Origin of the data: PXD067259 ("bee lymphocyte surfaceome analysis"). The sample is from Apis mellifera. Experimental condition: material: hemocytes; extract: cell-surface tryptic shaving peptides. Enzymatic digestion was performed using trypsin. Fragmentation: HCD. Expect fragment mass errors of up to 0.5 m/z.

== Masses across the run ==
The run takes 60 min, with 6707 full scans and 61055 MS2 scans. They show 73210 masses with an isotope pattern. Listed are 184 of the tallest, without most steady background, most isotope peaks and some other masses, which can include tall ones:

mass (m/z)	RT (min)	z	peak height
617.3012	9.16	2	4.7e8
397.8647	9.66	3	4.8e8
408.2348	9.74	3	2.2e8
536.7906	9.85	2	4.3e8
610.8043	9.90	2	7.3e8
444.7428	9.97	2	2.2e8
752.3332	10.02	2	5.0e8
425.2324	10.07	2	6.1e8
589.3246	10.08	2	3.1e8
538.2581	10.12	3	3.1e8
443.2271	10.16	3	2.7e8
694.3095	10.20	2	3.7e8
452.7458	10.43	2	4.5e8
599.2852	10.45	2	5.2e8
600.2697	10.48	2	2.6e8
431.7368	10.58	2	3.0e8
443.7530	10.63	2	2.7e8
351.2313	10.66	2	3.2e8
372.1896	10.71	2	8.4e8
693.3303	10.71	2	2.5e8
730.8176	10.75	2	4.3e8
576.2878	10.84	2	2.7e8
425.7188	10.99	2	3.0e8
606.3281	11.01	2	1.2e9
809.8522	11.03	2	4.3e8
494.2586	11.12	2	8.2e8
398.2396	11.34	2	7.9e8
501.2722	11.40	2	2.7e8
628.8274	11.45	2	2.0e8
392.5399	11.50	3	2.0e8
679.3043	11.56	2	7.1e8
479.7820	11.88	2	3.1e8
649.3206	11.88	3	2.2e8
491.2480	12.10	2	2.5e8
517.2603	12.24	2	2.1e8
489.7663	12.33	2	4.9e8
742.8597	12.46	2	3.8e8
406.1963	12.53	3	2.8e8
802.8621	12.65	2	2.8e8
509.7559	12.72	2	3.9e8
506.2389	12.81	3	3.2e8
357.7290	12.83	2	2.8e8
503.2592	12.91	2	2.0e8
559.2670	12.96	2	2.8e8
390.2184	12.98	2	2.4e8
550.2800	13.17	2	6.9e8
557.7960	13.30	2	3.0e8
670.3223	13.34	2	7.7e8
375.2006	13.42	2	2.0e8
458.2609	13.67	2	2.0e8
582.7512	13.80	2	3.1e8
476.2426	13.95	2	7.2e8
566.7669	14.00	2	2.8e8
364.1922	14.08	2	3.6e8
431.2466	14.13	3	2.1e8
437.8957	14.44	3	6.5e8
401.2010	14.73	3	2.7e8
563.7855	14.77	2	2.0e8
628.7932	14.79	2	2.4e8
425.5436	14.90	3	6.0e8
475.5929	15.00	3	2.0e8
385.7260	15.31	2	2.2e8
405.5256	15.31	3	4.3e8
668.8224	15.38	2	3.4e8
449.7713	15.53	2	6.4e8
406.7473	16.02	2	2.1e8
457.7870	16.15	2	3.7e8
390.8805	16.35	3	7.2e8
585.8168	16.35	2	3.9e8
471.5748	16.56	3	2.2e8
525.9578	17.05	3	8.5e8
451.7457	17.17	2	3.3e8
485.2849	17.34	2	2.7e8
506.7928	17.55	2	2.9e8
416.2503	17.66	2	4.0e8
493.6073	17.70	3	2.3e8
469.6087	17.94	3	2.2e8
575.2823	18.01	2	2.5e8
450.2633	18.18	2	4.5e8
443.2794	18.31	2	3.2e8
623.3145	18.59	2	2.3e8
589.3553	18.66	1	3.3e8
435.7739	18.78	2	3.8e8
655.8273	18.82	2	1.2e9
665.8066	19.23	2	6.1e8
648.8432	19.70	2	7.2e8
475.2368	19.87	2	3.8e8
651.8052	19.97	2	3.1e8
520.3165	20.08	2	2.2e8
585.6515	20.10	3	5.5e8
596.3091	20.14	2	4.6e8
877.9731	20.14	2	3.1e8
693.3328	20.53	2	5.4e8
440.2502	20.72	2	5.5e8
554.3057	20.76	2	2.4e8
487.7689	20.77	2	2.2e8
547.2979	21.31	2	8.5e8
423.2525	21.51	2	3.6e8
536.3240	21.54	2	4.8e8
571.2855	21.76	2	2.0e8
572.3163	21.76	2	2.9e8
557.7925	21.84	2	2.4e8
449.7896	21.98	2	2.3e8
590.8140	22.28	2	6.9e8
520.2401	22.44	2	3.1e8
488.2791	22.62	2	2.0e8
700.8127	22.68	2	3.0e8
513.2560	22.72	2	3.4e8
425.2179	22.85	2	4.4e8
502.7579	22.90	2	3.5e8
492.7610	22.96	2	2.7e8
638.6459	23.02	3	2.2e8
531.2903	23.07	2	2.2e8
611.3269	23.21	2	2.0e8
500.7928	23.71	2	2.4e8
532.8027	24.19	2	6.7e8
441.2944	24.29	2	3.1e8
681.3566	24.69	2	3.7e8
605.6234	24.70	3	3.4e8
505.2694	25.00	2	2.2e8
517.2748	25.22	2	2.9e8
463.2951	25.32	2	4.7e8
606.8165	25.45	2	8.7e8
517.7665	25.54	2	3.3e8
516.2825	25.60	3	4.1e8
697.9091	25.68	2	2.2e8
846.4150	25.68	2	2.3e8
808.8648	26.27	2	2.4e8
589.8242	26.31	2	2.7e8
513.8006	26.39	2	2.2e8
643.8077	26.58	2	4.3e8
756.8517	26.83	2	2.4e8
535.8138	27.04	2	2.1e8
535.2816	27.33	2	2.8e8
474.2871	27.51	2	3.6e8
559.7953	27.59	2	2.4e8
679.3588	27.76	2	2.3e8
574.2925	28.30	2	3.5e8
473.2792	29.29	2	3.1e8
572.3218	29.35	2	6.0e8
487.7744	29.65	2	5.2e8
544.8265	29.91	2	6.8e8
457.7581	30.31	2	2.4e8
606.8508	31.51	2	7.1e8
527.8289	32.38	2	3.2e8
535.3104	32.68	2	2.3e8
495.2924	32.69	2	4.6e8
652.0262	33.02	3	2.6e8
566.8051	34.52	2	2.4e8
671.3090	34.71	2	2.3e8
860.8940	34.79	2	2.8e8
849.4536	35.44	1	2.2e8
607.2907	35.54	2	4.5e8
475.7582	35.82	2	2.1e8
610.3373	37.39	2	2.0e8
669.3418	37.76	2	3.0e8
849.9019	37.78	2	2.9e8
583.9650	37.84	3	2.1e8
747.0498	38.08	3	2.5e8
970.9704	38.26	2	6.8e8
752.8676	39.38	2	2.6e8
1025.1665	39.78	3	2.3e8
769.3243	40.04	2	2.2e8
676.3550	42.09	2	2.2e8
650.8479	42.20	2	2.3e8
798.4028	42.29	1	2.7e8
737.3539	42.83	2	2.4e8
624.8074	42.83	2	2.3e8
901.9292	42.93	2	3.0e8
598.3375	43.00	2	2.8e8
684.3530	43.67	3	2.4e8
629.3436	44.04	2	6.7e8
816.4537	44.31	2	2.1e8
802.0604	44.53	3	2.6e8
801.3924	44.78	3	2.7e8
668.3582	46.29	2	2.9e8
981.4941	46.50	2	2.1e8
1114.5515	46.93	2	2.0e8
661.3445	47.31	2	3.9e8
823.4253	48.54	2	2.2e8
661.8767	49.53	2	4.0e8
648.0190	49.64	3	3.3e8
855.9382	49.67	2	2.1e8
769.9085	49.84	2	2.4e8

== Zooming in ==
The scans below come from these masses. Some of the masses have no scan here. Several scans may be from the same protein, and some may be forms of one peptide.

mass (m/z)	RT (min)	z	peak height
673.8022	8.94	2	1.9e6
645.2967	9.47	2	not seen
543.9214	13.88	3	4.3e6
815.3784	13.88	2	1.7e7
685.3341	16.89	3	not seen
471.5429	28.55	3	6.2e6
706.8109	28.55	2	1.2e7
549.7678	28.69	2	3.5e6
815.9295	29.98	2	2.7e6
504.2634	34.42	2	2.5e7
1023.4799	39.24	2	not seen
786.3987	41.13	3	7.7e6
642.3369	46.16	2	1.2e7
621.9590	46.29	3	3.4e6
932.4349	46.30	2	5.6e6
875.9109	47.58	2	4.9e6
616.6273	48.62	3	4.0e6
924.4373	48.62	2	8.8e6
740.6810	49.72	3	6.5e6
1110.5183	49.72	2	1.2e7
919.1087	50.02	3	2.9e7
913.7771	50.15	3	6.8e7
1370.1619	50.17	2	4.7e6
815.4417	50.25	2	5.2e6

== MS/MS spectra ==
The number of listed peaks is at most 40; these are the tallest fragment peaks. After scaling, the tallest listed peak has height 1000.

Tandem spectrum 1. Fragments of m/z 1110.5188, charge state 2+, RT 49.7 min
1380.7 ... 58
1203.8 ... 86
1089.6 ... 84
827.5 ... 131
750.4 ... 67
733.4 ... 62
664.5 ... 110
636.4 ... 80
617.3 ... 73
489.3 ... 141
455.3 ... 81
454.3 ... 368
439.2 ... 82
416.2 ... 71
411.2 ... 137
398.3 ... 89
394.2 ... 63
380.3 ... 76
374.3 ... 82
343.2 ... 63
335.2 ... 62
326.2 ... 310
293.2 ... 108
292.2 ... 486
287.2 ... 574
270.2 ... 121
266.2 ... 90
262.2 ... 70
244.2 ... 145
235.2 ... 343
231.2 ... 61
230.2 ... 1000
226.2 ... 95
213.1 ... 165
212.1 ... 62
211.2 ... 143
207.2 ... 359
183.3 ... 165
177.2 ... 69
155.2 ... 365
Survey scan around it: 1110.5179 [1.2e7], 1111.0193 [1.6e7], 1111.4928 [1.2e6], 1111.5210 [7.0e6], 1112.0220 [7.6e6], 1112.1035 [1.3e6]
What each peak is: y2 (230.2) | y3 (287.2) | b3 (292.2) | a2 (207.2) | b2 (235.2) | y2-NH3 (213.1) | a4 (411.2) | y3-NH3 (270.2) | y4-H2O (398.3) | b4 (439.2) | y4 (416.2) | b12 (1380.7)
Likeliest peptide: SFGFPLDKPLYDFNYEGPN (90%)
From: Hexamerin 70a (Hex70a, A0A8U0WQF3)

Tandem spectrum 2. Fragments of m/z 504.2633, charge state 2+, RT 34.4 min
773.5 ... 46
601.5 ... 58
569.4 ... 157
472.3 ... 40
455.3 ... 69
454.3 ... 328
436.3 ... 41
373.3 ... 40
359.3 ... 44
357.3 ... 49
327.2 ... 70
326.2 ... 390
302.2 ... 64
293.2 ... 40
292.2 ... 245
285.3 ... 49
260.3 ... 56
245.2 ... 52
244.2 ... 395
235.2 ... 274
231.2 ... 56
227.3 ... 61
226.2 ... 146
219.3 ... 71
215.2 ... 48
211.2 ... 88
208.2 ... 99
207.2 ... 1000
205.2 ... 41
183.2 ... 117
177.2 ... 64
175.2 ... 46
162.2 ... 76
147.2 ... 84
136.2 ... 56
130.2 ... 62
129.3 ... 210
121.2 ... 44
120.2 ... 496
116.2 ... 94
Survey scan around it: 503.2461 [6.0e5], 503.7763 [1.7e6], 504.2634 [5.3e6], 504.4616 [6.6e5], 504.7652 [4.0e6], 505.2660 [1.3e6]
What each peak is: a2 (207.2) | immonium F (120.2) | y2 (244.2) | b2 (235.2) | b3 (292.2) | y5 (569.4) | y2-H2O (226.2) | y1 (116.2) | y5²⁺ (285.3) | y7 (773.5) | y3 (359.3) | y4 (472.3)
Likeliest peptide: SFGFPLDKP (99%)
From: Hexamerin 70a (Hex70a, A0A8U0WQF3)

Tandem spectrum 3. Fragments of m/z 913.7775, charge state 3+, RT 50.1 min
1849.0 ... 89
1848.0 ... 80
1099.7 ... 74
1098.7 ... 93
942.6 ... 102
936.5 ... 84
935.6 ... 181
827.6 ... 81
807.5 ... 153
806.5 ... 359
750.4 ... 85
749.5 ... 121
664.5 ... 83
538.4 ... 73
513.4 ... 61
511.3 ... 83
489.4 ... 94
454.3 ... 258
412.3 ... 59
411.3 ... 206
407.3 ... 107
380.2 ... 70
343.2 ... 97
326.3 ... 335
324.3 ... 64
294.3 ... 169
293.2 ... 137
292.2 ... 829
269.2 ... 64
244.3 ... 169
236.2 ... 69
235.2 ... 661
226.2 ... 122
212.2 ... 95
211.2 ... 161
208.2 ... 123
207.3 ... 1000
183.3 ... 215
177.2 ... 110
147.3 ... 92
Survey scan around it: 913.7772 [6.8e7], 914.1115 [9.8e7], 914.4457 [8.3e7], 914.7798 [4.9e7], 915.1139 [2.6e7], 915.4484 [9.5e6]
Relative to scan 1, the neutral mass is about 519.29 Da heavier. Recurring here: that scan's b2 and b3. Moved by the same mass: scan 1's y2 to 749.5 (y6 here), y3 to 806.5 (y7 here), y4 to 935.6 (y8 here).
What each peak is: a2 (207.3) | b3 (292.2) | b2 (235.2) | y7 (806.5) | a4 (411.3) | y8 (935.6) | y2 (294.3) | y7+i (807.5) | y6 (749.5) | y3 (407.3) | y9 (1098.7) | y1 (147.3) | y15+i (1849.0) | y8+i (936.5) | y15 (1848.0) | y9+i (1099.7) | y4 (538.4)
Likeliest peptide: SFGFPLDKPLYDFNYEGPNMLFK (99%)
From: Hexamerin 70a (Hex70a, A0A8U0WQF3)

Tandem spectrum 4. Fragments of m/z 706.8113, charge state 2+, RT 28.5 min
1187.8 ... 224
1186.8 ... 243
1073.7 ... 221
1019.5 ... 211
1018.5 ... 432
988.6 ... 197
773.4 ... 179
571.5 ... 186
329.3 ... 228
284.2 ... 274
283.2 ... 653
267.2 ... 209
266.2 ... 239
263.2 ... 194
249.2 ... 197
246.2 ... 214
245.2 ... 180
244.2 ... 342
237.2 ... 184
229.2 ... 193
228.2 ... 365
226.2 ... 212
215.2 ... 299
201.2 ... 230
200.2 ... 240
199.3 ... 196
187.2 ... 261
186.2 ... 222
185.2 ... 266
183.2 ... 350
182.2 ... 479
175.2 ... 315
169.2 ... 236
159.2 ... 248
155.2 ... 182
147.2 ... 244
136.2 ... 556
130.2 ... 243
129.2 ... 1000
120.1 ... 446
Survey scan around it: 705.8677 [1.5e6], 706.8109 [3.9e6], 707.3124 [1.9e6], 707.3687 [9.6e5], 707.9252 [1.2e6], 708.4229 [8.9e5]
What each peak is: y2 (283.2) | immonium Y (136.2) | y1 (182.2) | immonium F (120.1) | b2 (266.2) | b5²⁺ (329.3) | b2-NH3 (249.2)
Likeliest peptide: HKDEFDMNITY (65%)
From: Hexamerin 70a (Hex70a, A0A8U0WQF3), if the peptide is right

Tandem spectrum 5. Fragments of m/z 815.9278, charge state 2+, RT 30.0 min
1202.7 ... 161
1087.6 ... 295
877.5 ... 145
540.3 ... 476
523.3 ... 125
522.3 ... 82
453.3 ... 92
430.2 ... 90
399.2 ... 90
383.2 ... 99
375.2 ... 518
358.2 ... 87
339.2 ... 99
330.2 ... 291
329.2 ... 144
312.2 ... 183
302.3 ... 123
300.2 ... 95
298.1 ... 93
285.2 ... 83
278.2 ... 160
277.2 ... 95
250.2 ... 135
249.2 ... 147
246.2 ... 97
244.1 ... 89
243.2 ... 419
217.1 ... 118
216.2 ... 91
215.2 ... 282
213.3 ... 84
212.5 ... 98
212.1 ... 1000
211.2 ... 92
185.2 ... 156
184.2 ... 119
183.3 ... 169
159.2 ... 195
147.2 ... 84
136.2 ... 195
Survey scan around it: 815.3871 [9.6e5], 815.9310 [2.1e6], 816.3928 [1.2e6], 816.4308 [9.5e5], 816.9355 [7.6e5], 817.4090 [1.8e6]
What each peak is: b2 (243.2) | y10 (1087.6) | b3 (330.2) | a2 (215.2) | b3-H2O (312.2) | y11 (1202.7) | y8 (877.5) | a3 (302.3) | y2 (246.2) | y1 (147.2)
Likeliest peptide: IESVDPINTDTSIVK (95%)
From: Bromodomain-containing protein 8 (411727, A0A7M7GQ86)

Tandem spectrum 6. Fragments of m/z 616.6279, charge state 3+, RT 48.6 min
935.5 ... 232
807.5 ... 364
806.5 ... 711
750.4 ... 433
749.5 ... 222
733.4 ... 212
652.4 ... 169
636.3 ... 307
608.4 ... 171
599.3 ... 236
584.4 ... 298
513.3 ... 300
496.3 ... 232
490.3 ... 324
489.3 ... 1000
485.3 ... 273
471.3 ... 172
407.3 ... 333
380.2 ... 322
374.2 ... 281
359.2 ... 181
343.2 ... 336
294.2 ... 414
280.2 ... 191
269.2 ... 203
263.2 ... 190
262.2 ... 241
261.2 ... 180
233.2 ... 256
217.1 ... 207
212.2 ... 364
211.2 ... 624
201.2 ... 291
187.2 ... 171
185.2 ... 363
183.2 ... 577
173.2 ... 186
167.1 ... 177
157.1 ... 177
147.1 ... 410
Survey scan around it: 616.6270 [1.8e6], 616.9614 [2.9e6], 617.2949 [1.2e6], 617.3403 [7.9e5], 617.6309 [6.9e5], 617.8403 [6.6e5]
Relative to scan 3, the neutral mass is about 891.45 Da lighter. The peaks in common include scan 3's y1, y2, y3, y6, y7 and y8.
What each peak is: b4 (489.3) | y7 (806.5) | b2 (211.2) | a2 (183.2) | b6 (750.4) | y2 (294.2) | y1 (147.1) | y7+i (807.5) | y3 (407.3) | b4+i (490.3) | b5 (636.3) | b3 (374.2) | y8 (935.5) | y6 (749.5) | b6-NH3 (733.4) | b4-H2O (471.3) | a5 (608.4) | y5 (652.4)
Likeliest peptide: PLYDFNYEGPNMLFK (99%)
From: Hexamerin 70a (Hex70a, A0A8U0WQF3)

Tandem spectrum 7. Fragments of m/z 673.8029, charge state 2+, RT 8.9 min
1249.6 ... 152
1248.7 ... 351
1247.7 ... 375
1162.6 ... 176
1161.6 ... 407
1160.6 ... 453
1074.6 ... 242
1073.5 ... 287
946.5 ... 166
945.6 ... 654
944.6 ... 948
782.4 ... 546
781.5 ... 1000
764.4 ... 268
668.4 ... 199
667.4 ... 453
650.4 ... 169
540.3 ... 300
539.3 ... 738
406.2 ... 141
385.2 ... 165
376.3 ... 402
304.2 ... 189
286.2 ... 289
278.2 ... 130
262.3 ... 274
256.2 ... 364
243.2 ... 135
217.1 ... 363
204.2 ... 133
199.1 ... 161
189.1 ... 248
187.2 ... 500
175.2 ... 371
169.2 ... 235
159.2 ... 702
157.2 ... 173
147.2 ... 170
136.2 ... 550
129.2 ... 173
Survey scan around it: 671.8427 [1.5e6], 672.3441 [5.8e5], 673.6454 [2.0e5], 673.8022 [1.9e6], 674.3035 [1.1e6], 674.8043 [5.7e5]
What each peak is: y6 (781.5) | y7 (944.6) | y4 (539.3) | a2 (159.2) | y7+i (945.6) | immonium Y (136.2) | y6+i (782.4) | b2 (187.2) | y9 (1160.6) | y5 (667.4) | y9+i (1161.6) | y3 (376.3) | y10 (1247.7) | y1 (175.2) | b3-H2O (256.2) | y10+i (1248.7) | y4+i (540.3) | y8 (1073.5) | y2 (262.3) | y6-NH3 (764.4) | y8+i (1074.6) | b2-H2O (169.2) | y5+i (668.4) | y1-H2O (157.2) | y5-NH3 (650.4) | b4-H2O (385.2)
Likeliest peptide: VSSEYNQYNSR (99%)
From: Hexamerin 70a (Hex70a, A0A8U0WQF3)

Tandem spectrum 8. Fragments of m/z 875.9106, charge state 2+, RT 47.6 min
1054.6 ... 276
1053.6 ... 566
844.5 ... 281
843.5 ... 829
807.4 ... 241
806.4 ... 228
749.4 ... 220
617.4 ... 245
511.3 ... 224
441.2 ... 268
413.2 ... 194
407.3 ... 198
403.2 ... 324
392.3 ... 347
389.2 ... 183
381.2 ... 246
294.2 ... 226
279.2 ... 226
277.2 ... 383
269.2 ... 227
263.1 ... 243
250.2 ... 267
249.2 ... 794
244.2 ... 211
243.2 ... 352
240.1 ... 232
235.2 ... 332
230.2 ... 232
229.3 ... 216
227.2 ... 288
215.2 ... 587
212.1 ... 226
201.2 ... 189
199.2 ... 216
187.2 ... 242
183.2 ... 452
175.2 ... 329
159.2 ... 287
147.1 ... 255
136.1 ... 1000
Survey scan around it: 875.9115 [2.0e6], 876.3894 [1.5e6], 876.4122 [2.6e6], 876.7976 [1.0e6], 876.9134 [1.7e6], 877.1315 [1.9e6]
Relative to scan 6, the neutral mass is about 97.06 Da lighter. The peaks in common include that scan's y1, y2, y3, y6 and y7. Shifted by that mass: that scan's b3 to 277.2 (b2 here), b4 to 392.3 (b3 here).
What each peak is: immonium Y (136.1) | a2 (249.2) | b2 (277.2) | b3 (392.3) | y1 (147.1) | y7 (806.4) | y2 (294.2) | a4 (511.3) | y6 (749.4) | y3 (407.3) | y3-H2O (389.2)
Likeliest peptide: LYDFNYEGPNMLFK (99%)
From: Hexamerin 70a (Hex70a, A0A8U0WQF3)

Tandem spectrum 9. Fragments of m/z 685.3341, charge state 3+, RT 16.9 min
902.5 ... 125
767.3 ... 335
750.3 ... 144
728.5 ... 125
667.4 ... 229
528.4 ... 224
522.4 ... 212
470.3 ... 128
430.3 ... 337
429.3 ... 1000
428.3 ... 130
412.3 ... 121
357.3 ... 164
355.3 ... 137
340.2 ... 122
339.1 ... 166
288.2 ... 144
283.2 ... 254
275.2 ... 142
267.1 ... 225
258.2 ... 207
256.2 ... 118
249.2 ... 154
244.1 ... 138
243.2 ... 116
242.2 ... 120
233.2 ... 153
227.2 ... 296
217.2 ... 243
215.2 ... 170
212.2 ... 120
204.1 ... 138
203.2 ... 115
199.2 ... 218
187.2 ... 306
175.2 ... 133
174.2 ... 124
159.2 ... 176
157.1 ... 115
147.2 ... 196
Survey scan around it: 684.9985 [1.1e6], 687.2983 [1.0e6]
What each peak is: y4 (429.3) | y4+i (430.3) | b6 (767.3) | b2 (267.1) | y5 (528.4) | y2-NH3 (258.2) | y1 (147.2) | y4²⁺ (215.2) | b2-H2O (249.2) | b6-NH3 (750.3) | y2 (275.2) | y7 (728.5)
Likeliest peptide: EHQENELATGESTVVPGQK at M+1 (90%)
From: WD repeat-containing protein 3 (LOC552439, A0A7M7RAV3)

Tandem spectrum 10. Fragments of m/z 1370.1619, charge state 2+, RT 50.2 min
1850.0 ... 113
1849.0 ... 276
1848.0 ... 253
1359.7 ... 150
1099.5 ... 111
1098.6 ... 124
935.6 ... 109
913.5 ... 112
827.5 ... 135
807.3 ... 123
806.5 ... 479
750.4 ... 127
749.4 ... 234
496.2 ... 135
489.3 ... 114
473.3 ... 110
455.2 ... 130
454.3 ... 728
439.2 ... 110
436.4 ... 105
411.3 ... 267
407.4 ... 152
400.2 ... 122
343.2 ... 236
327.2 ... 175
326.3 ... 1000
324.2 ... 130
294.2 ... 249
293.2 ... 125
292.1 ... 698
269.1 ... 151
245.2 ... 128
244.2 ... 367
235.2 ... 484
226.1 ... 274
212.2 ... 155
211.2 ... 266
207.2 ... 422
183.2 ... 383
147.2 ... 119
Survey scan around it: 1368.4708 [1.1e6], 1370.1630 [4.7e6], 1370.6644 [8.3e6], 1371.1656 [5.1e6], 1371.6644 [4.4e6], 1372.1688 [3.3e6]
The same neutral mass as scan 3, at another charge and at about the same time. Shared peaks include scan 3's y1, y2, y3, y6, y7, y8, y9 and y15.
What each peak is: b3 (292.1) | b2 (235.2) | y7 (806.5) | a2 (207.2) | y15+i (1849.0) | a4 (411.3) | y15 (1848.0) | y2 (294.2) | y6 (749.4) | y3 (407.4) | y11 (1359.7) | y6+i (750.4) | y9 (1098.6) | y7+i (807.3) | y1 (147.2) | b4 (439.2) | y8 (935.6)
Likeliest peptide: SFGFPLDKPLYDFNYEGPNMLFK (99%)
From: Hexamerin 70a (Hex70a, A0A8U0WQF3)

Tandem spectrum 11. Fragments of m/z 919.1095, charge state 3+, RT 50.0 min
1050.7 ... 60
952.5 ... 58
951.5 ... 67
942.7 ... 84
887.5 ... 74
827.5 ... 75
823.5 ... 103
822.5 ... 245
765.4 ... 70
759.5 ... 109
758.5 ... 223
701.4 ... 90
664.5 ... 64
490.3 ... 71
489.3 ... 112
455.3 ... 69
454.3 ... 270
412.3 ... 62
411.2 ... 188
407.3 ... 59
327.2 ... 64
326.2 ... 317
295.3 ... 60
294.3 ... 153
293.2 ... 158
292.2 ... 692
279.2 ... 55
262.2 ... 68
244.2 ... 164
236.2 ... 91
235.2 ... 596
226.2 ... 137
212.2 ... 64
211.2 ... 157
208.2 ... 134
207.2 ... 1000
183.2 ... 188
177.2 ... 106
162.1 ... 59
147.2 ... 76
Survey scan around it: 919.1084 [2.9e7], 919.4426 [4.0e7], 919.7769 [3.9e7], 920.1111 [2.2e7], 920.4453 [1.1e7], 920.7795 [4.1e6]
Compared with scan 3, this peptide measures about 16.00 Da heavier. Shared peaks include scan 3's b2, b3, y1, y2 and y3. Moved by the same mass: scan 3's y6 to 765.4, y7 to 822.5, y8 to 951.5.
What each peak is: a2 (207.2) | b3 (292.2) | b2 (235.2) | y7 (822.5) | a4 (411.2) | y2 (294.3) | y7+i (823.5) | y1 (147.2) | y13²⁺ (827.5) | y6 (765.4) | y8 (951.5) | y3 (407.3)
Likeliest peptide: SFGFPLDKPLYDFNYEGPNM(ox)LFK (90%)
From: Hexamerin 70a (Hex70a, A0A8U0WQF3)

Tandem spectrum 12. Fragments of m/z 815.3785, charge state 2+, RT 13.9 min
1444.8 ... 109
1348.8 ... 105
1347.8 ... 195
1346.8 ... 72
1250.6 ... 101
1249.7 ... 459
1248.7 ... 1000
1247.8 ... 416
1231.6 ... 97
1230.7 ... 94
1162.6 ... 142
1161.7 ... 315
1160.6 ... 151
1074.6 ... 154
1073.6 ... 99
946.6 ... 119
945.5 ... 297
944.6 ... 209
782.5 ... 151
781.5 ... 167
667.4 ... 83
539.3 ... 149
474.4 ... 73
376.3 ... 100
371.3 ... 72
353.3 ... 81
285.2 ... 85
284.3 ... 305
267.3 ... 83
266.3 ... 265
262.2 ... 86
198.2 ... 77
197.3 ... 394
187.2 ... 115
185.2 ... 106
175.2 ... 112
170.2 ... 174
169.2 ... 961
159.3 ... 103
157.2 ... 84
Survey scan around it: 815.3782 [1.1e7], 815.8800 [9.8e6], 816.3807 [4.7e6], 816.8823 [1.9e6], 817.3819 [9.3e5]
Relative to scan 7, this peptide measures about 283.15 Da heavier. The peaks in common include that scan's y3, y4, y5, y6, y7, y8, y9 and y10.
What each peak is: b2-H2O (169.2) | y10 (1247.8) | b3 (284.3) | b9-H2O (945.5) | b3-H2O (266.3) | y7 (944.6) | y6 (781.5) | b10-NH3 (1074.6) | y9 (1160.6) | y4 (539.3) | b2 (187.2) | y1 (175.2) | a2 (159.3) | y3 (376.3) | y8 (1073.6) | y10-NH3 (1230.7) | y2 (262.2) | y1-H2O (157.2) | y5 (667.4) | y11 (1346.8)
Likeliest peptide: VSPVSSEYNQYNSR (99%)
From: Hexamerin 70a (Hex70a, A0A8U0WQF3)

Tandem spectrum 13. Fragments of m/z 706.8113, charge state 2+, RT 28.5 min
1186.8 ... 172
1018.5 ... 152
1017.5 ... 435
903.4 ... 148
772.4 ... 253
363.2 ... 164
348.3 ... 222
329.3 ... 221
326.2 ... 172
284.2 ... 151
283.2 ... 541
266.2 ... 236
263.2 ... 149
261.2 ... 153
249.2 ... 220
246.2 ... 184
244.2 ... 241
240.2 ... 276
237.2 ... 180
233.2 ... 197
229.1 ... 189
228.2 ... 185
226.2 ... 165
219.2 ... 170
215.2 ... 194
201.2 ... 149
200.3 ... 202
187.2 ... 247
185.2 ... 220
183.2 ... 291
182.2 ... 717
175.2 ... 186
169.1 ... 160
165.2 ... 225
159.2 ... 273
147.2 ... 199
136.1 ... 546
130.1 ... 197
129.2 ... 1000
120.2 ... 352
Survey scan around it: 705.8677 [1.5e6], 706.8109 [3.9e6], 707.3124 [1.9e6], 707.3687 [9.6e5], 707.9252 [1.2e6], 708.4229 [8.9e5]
What each peak is: y1 (182.2) | immonium Y (136.1) | y2 (283.2) | b8 (1017.5) | immonium F (120.2) | b6 (772.4) | b2 (266.2) | y1-NH3 (165.2) | b5²⁺ (329.3) | b2-NH3 (249.2) | b3-H2O (363.2) | b8+i (1018.5) | y7 or b7 (903.4)
Likeliest peptide: HKDEFDMNITY (99%)
From: Hexamerin 70a (Hex70a, A0A8U0WQF3)

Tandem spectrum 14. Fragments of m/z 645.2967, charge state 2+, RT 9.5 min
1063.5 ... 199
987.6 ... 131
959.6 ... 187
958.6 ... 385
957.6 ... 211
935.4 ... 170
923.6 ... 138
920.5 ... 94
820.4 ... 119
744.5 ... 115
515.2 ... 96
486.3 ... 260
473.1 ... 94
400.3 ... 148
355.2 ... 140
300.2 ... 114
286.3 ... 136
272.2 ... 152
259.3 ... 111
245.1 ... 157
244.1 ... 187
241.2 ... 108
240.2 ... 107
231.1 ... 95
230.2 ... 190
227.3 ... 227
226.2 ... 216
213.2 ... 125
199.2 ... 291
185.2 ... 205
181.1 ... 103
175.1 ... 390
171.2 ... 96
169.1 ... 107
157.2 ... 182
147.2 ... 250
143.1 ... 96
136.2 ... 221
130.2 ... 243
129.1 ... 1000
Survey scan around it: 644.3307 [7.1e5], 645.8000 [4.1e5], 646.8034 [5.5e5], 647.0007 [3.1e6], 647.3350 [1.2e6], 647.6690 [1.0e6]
What each peak is: y1 (175.1) | a2 (199.2) | b2 (227.3) | y8 (1063.5) | y1-H2O (157.2) | y7 (935.4) | b3 (355.2) | y2-H2O (286.3) | y6 (820.4)
Likeliest peptide: ILQDEEEEER (75%)
From: WD repeat-containing protein 3 (LOC552439, A0A7M7RAV3), if the peptide is right

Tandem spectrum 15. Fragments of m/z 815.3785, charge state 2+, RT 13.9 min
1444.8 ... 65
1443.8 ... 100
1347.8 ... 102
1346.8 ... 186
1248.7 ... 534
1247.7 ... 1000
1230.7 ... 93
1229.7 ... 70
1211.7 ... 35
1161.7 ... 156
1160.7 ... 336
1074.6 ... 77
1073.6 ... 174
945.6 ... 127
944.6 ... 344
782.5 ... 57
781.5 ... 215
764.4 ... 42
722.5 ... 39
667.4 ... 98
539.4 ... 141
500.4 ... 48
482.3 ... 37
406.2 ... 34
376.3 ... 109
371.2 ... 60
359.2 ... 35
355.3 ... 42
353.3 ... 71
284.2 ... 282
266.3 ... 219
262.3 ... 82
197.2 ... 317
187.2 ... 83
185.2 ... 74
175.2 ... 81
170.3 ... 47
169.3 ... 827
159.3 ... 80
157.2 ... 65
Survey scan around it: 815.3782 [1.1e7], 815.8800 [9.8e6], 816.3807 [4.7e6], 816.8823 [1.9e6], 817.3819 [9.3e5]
The same precursor as scan 12 and at about the same time. Shared peaks include that scan's y3, y5, y6, y7, y8, y9, y10 and y11.
What each peak is: y10 (1247.7) | b2-H2O (169.3) | y10+i (1248.7) | y7 (944.6) | y9 (1160.7) | b3 (284.2) | b3-H2O (266.3) | y6 (781.5) | y11 (1346.8) | y8 (1073.6) | y9+i (1161.7) | y4 or b6-H2O (539.4) | y3 (376.3) | y11+i (1347.8) | y12 (1443.8) | y5 (667.4) | y10-NH3 (1230.7) | b2 (187.2) | y2 (262.3) | y1 (175.2) | a2 (159.3) | y10-H2O (1229.7) | y12+i (1444.8) | y1-H2O (157.2) | y6+i (782.5) | a4 (355.3) | y6-NH3 (764.4) | y12²⁺ (722.5) | y3-NH3 (359.2)
Likeliest peptide: VSPVSSEYNQYNSR (99%)
From: Hexamerin 70a (Hex70a, A0A8U0WQF3)

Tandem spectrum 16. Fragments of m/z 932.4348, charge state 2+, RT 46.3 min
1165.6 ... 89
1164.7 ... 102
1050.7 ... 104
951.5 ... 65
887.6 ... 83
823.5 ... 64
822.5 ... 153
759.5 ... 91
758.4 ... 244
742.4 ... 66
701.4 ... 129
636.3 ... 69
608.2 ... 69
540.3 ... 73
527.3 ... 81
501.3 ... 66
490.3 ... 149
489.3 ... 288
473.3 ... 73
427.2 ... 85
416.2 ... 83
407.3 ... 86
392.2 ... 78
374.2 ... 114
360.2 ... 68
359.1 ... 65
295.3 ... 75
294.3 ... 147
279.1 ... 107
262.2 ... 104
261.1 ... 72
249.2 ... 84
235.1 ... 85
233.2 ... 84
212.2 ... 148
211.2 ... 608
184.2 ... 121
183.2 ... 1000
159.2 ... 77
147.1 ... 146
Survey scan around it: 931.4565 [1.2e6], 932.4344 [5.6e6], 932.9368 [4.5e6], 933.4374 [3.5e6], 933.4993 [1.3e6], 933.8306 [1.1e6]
Relative to scan 6, the neutral mass is about 15.99 Da heavier. Shared peaks include that scan's b2, b3, b4, b5, y1, y2 and y3. Moved by the same mass: scan 6's y7 to 822.5, y8 to 951.5.
What each peak is: a2 (183.2) | b2 (211.2) | b4 (489.3) | y7 (822.5) | y2 (294.3) | y1 (147.1) | b3 (374.2) | y3 (407.3) | a5 (608.2) | b5 (636.3) | y8 (951.5) | y7+i (823.5)
Likeliest peptide: PLYDFNYEGPNM(ox)LFK (99%)
From: Hexamerin 70a (Hex70a, A0A8U0WQF3)

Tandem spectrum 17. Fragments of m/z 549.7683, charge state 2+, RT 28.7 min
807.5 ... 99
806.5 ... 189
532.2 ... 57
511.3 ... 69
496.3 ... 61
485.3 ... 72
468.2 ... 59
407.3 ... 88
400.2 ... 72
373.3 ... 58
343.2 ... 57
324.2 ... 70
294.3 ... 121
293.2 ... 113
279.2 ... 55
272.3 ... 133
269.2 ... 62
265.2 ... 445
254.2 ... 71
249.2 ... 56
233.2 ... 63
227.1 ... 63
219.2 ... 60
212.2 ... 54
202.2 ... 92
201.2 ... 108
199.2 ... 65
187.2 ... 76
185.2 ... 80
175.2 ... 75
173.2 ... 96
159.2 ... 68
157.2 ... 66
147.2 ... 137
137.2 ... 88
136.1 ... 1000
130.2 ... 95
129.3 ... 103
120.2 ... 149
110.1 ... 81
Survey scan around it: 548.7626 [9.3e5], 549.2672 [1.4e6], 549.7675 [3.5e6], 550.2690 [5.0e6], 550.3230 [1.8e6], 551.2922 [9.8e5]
Compared with scan 8, this peptide measures about 652.28 Da lighter. Shared peaks include scan 8's y1, y2, y3 and y7.
What each peak is: a2 (265.2) | y7 (806.5) | immonium F (120.2) | y1 (147.2) | y2 (294.3) | b2 (293.2) | y1-H2O (129.3) | y7+i (807.5) | y3 (407.3)
Likeliest peptide: YEGPNMLFK (99%)
From: Hexamerin 70a (Hex70a, A0A8U0WQF3)

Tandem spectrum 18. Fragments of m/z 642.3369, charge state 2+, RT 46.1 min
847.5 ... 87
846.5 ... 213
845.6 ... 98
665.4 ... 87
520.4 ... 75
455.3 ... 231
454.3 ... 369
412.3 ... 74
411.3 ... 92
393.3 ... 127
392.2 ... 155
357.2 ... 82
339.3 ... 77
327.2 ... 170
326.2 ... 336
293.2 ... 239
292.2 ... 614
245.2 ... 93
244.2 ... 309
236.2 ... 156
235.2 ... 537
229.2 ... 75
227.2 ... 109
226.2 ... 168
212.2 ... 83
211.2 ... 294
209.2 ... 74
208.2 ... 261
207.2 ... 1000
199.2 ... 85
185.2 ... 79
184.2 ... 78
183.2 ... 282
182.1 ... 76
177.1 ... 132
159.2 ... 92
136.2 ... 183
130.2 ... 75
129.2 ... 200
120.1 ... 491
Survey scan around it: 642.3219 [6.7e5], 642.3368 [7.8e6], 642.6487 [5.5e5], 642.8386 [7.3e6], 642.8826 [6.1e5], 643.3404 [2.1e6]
Compared with scan 2, this peptide measures about 276.15 Da heavier. The peaks in common include that scan's b2 and b3. Moved by the same mass: scan 2's y1 to 392.2 (y3 here), y2 to 520.4 (y4 here), y5 to 845.6 (y7 here).
What each peak is: a2 (207.2) | b3 (292.2) | b2 (235.2) | immonium F (120.1) | immonium Y (136.2) | y3 (392.2) | y7 (845.6) | a4 (411.3) | y1 (182.1) | y4 (520.4)
Likeliest peptide: SFGFPLDKPLY (99%)
From: Hexamerin 70a (Hex70a, A0A8U0WQF3)

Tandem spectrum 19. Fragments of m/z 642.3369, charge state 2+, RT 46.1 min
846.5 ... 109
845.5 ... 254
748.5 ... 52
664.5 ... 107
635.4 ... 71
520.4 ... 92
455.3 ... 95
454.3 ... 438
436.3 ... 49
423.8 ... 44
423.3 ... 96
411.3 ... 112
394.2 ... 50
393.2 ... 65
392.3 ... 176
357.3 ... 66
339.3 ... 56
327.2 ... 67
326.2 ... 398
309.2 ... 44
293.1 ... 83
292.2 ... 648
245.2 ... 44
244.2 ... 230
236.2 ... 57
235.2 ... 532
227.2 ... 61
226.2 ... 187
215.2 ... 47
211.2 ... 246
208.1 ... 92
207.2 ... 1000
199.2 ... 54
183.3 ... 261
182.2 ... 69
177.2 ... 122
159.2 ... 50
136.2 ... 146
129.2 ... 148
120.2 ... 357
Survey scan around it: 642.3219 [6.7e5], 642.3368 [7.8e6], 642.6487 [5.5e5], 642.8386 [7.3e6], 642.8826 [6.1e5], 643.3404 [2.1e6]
Same precursor as scan 18 and at about the same time. The peaks in common include scan 18's b2, b3, y1, y3, y4 and y7.
What each peak is: a2 (207.2) | b3 (292.2) | b2 (235.2) | immonium F (120.2) | y7 (845.5) | y3 (392.3) | immonium Y (136.2) | a4 (411.3) | y7+i (846.5) | y7²⁺ (423.3) | y4 (520.4) | y5 (635.4) | y1 (182.2) | y3+i (393.2) | y6 (748.5) | y5-H2O²⁺ (309.2)
Likeliest peptide: SFGFPLDKPLY (99%)
From: Hexamerin 70a (Hex70a, A0A8U0WQF3)

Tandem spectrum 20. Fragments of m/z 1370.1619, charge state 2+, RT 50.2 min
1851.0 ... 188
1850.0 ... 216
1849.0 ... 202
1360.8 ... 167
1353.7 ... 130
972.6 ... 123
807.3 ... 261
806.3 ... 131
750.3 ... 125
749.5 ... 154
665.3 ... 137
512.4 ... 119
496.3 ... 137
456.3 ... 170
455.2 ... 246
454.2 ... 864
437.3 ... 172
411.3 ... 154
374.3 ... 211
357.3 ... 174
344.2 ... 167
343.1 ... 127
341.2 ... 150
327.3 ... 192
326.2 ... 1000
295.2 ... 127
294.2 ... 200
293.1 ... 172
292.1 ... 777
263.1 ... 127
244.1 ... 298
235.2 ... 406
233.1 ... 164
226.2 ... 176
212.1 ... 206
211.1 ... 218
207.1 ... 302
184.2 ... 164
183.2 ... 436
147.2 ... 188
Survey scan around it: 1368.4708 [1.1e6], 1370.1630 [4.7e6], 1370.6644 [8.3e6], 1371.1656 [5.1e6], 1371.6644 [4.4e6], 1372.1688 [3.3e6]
Same precursor as scan 10 and at about the same time. Recurring here: scan 10's b2, b3, y1, y2, y6 and y7.
What each peak is: b3 (292.1) | b2 (235.2) | a2 (207.1) | y2 (294.2) | y1 (147.2) | a4 (411.3) | y6 (749.5) | y7 (806.3) | b9-NH3 (972.6)
Likeliest peptide: SFGFPLDKPLYDFNYEGPNMLFK (90%)
From: Hexamerin 70a (Hex70a, A0A8U0WQF3)

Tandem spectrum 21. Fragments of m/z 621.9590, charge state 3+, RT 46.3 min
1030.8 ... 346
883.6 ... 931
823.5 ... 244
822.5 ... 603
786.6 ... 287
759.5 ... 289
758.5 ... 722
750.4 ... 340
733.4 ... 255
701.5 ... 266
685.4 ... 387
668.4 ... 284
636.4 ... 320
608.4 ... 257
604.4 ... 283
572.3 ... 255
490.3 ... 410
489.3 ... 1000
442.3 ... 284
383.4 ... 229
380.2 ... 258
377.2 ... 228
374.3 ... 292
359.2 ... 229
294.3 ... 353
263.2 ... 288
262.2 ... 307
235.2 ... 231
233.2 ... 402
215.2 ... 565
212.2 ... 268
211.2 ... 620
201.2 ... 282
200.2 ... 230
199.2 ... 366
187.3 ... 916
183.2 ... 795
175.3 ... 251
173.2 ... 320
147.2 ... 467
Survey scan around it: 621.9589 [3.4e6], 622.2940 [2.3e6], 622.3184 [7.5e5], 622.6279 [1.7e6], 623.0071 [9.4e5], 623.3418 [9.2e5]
The same neutral mass as scan 16, in a different charge state and at about the same time. Recurring here: scan 16's b2, b3, b4, b5, y1, y2 and y7.
What each peak is: b4 (489.3) | a2 (183.2) | b2 (211.2) | y7 (822.5) | y1 (147.2) | b4+i (490.3) | y2 (294.3) | b6 (750.4) | b5 (636.4) | b3 (374.3) | y5 (668.4) | a5 (608.4) | b6-NH3 (733.4) | y7+i (823.5) | y6²⁺ (383.4)
Likeliest peptide: PLYDFNYEGPNM(ox)LFK (99%)
From: Hexamerin 70a (Hex70a, A0A8U0WQF3)

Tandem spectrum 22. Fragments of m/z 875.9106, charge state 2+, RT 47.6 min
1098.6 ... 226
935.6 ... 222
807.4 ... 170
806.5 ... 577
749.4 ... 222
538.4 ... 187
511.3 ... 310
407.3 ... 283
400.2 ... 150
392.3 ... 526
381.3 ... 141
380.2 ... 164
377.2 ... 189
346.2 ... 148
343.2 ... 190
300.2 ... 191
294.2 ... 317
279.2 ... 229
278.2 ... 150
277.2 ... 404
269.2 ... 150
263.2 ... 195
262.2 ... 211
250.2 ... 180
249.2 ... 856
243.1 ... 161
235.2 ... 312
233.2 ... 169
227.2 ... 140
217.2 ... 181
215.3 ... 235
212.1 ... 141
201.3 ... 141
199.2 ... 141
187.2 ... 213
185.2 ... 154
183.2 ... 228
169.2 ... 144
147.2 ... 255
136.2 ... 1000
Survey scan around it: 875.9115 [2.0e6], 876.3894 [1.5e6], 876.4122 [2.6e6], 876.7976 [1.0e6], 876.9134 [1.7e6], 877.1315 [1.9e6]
The same precursor as scan 8 and at about the same time. The peaks in common include that scan's b2, b3, y1, y2, y3, y6 and y7.
What each peak is: immonium Y (136.2) | a2 (249.2) | y7 (806.5) | b3 (392.3) | b2 (277.2) | y2 (294.2) | a4 (511.3) | y3 (407.3) | y1 (147.2) | y9 (1098.6) | y6 (749.4) | y8 (935.6) | y4 (538.4) | y7+i (807.4)
Likeliest peptide: LYDFNYEGPNMLFK (99%)
From: Hexamerin 70a (Hex70a, A0A8U0WQF3)

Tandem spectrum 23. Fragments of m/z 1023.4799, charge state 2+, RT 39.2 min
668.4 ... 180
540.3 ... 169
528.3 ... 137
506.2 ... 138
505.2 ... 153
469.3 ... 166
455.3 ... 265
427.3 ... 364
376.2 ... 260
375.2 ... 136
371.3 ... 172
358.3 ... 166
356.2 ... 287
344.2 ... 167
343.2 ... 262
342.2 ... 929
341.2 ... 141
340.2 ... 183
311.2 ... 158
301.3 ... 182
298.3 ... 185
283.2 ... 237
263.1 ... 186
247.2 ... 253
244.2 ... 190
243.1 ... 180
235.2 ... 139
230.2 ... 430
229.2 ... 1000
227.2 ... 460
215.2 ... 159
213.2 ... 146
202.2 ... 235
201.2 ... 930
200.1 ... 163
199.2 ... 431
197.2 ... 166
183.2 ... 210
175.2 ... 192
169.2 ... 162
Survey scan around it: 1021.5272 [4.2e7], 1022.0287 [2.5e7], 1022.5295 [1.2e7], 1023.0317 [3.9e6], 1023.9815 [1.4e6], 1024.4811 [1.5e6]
What each peak is: b2 (229.2) | a2 (201.2) | b3 (342.2) | a4 (427.3) | b4 (455.3) | y2 (283.2)
Likeliest peptide: DILIYHKDEFDM(ox)NITY (35%)
From: Hexamerin 70a (Hex70a, A0A8U0WQF3), if the peptide is right

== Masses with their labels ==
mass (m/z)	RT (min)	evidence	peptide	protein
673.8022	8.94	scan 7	VSSEYNQYNSR	Hex70a
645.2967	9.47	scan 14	ILQDEEEEER (uncertain)	WD repeat-containing protein 3 (A0A7M7RAV3), if the peptide is right
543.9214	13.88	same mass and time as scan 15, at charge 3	VSPVSSEYNQYNSR	Hex70a
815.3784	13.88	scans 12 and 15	VSPVSSEYNQYNSR	Hex70a
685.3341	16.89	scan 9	EHQENELATGESTVVPGQK at M+1	WD repeat-containing protein 3 (A0A7M7RAV3)
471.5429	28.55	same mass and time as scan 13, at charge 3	HKDEFDMNITY	Hex70a
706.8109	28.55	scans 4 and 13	HKDEFDMNITY	Hex70a
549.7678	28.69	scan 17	YEGPNMLFK	Hex70a
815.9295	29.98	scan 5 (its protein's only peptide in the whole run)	IESVDPINTDTSIVK	Bromodomain-containing protein 8 (A0A7M7GQ86) (rests on one peptide)
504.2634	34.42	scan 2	SFGFPLDKP	Hex70a
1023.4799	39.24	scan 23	DILIYHKDEFDM(ox)NITY (only a guess)	Hex70a, if the peptide is right
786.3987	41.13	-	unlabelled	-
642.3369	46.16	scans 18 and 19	SFGFPLDKPLY	Hex70a
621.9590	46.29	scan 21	PLYDFNYEGPNM(ox)LFK	Hex70a
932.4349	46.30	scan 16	PLYDFNYEGPNM(ox)LFK	Hex70a
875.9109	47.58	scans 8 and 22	LYDFNYEGPNMLFK	Hex70a
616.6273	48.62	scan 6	PLYDFNYEGPNMLFK	Hex70a
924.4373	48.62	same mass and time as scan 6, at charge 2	PLYDFNYEGPNMLFK	Hex70a
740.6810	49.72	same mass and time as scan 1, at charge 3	SFGFPLDKPLYDFNYEGPN	Hex70a
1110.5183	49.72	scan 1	SFGFPLDKPLYDFNYEGPN	Hex70a
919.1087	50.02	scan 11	SFGFPLDKPLYDFNYEGPNM(ox)LFK	Hex70a
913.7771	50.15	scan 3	SFGFPLDKPLYDFNYEGPNMLFK	Hex70a
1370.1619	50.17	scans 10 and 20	SFGFPLDKPLYDFNYEGPNMLFK	Hex70a
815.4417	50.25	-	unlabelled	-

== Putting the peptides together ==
- Scans 1, 2, 3, 6, 7, 8, 10, 11, 12, 13, 15, 16, 17, 18, 19, 20, 21 and 22: 10 peptides of Hexamerin 70a (Hex70a, A0A8U0WQF3). These scans cover residues 622-635, 646-668 and 674-684 of its 684 residues. Scans 4 and 23 may belong here too.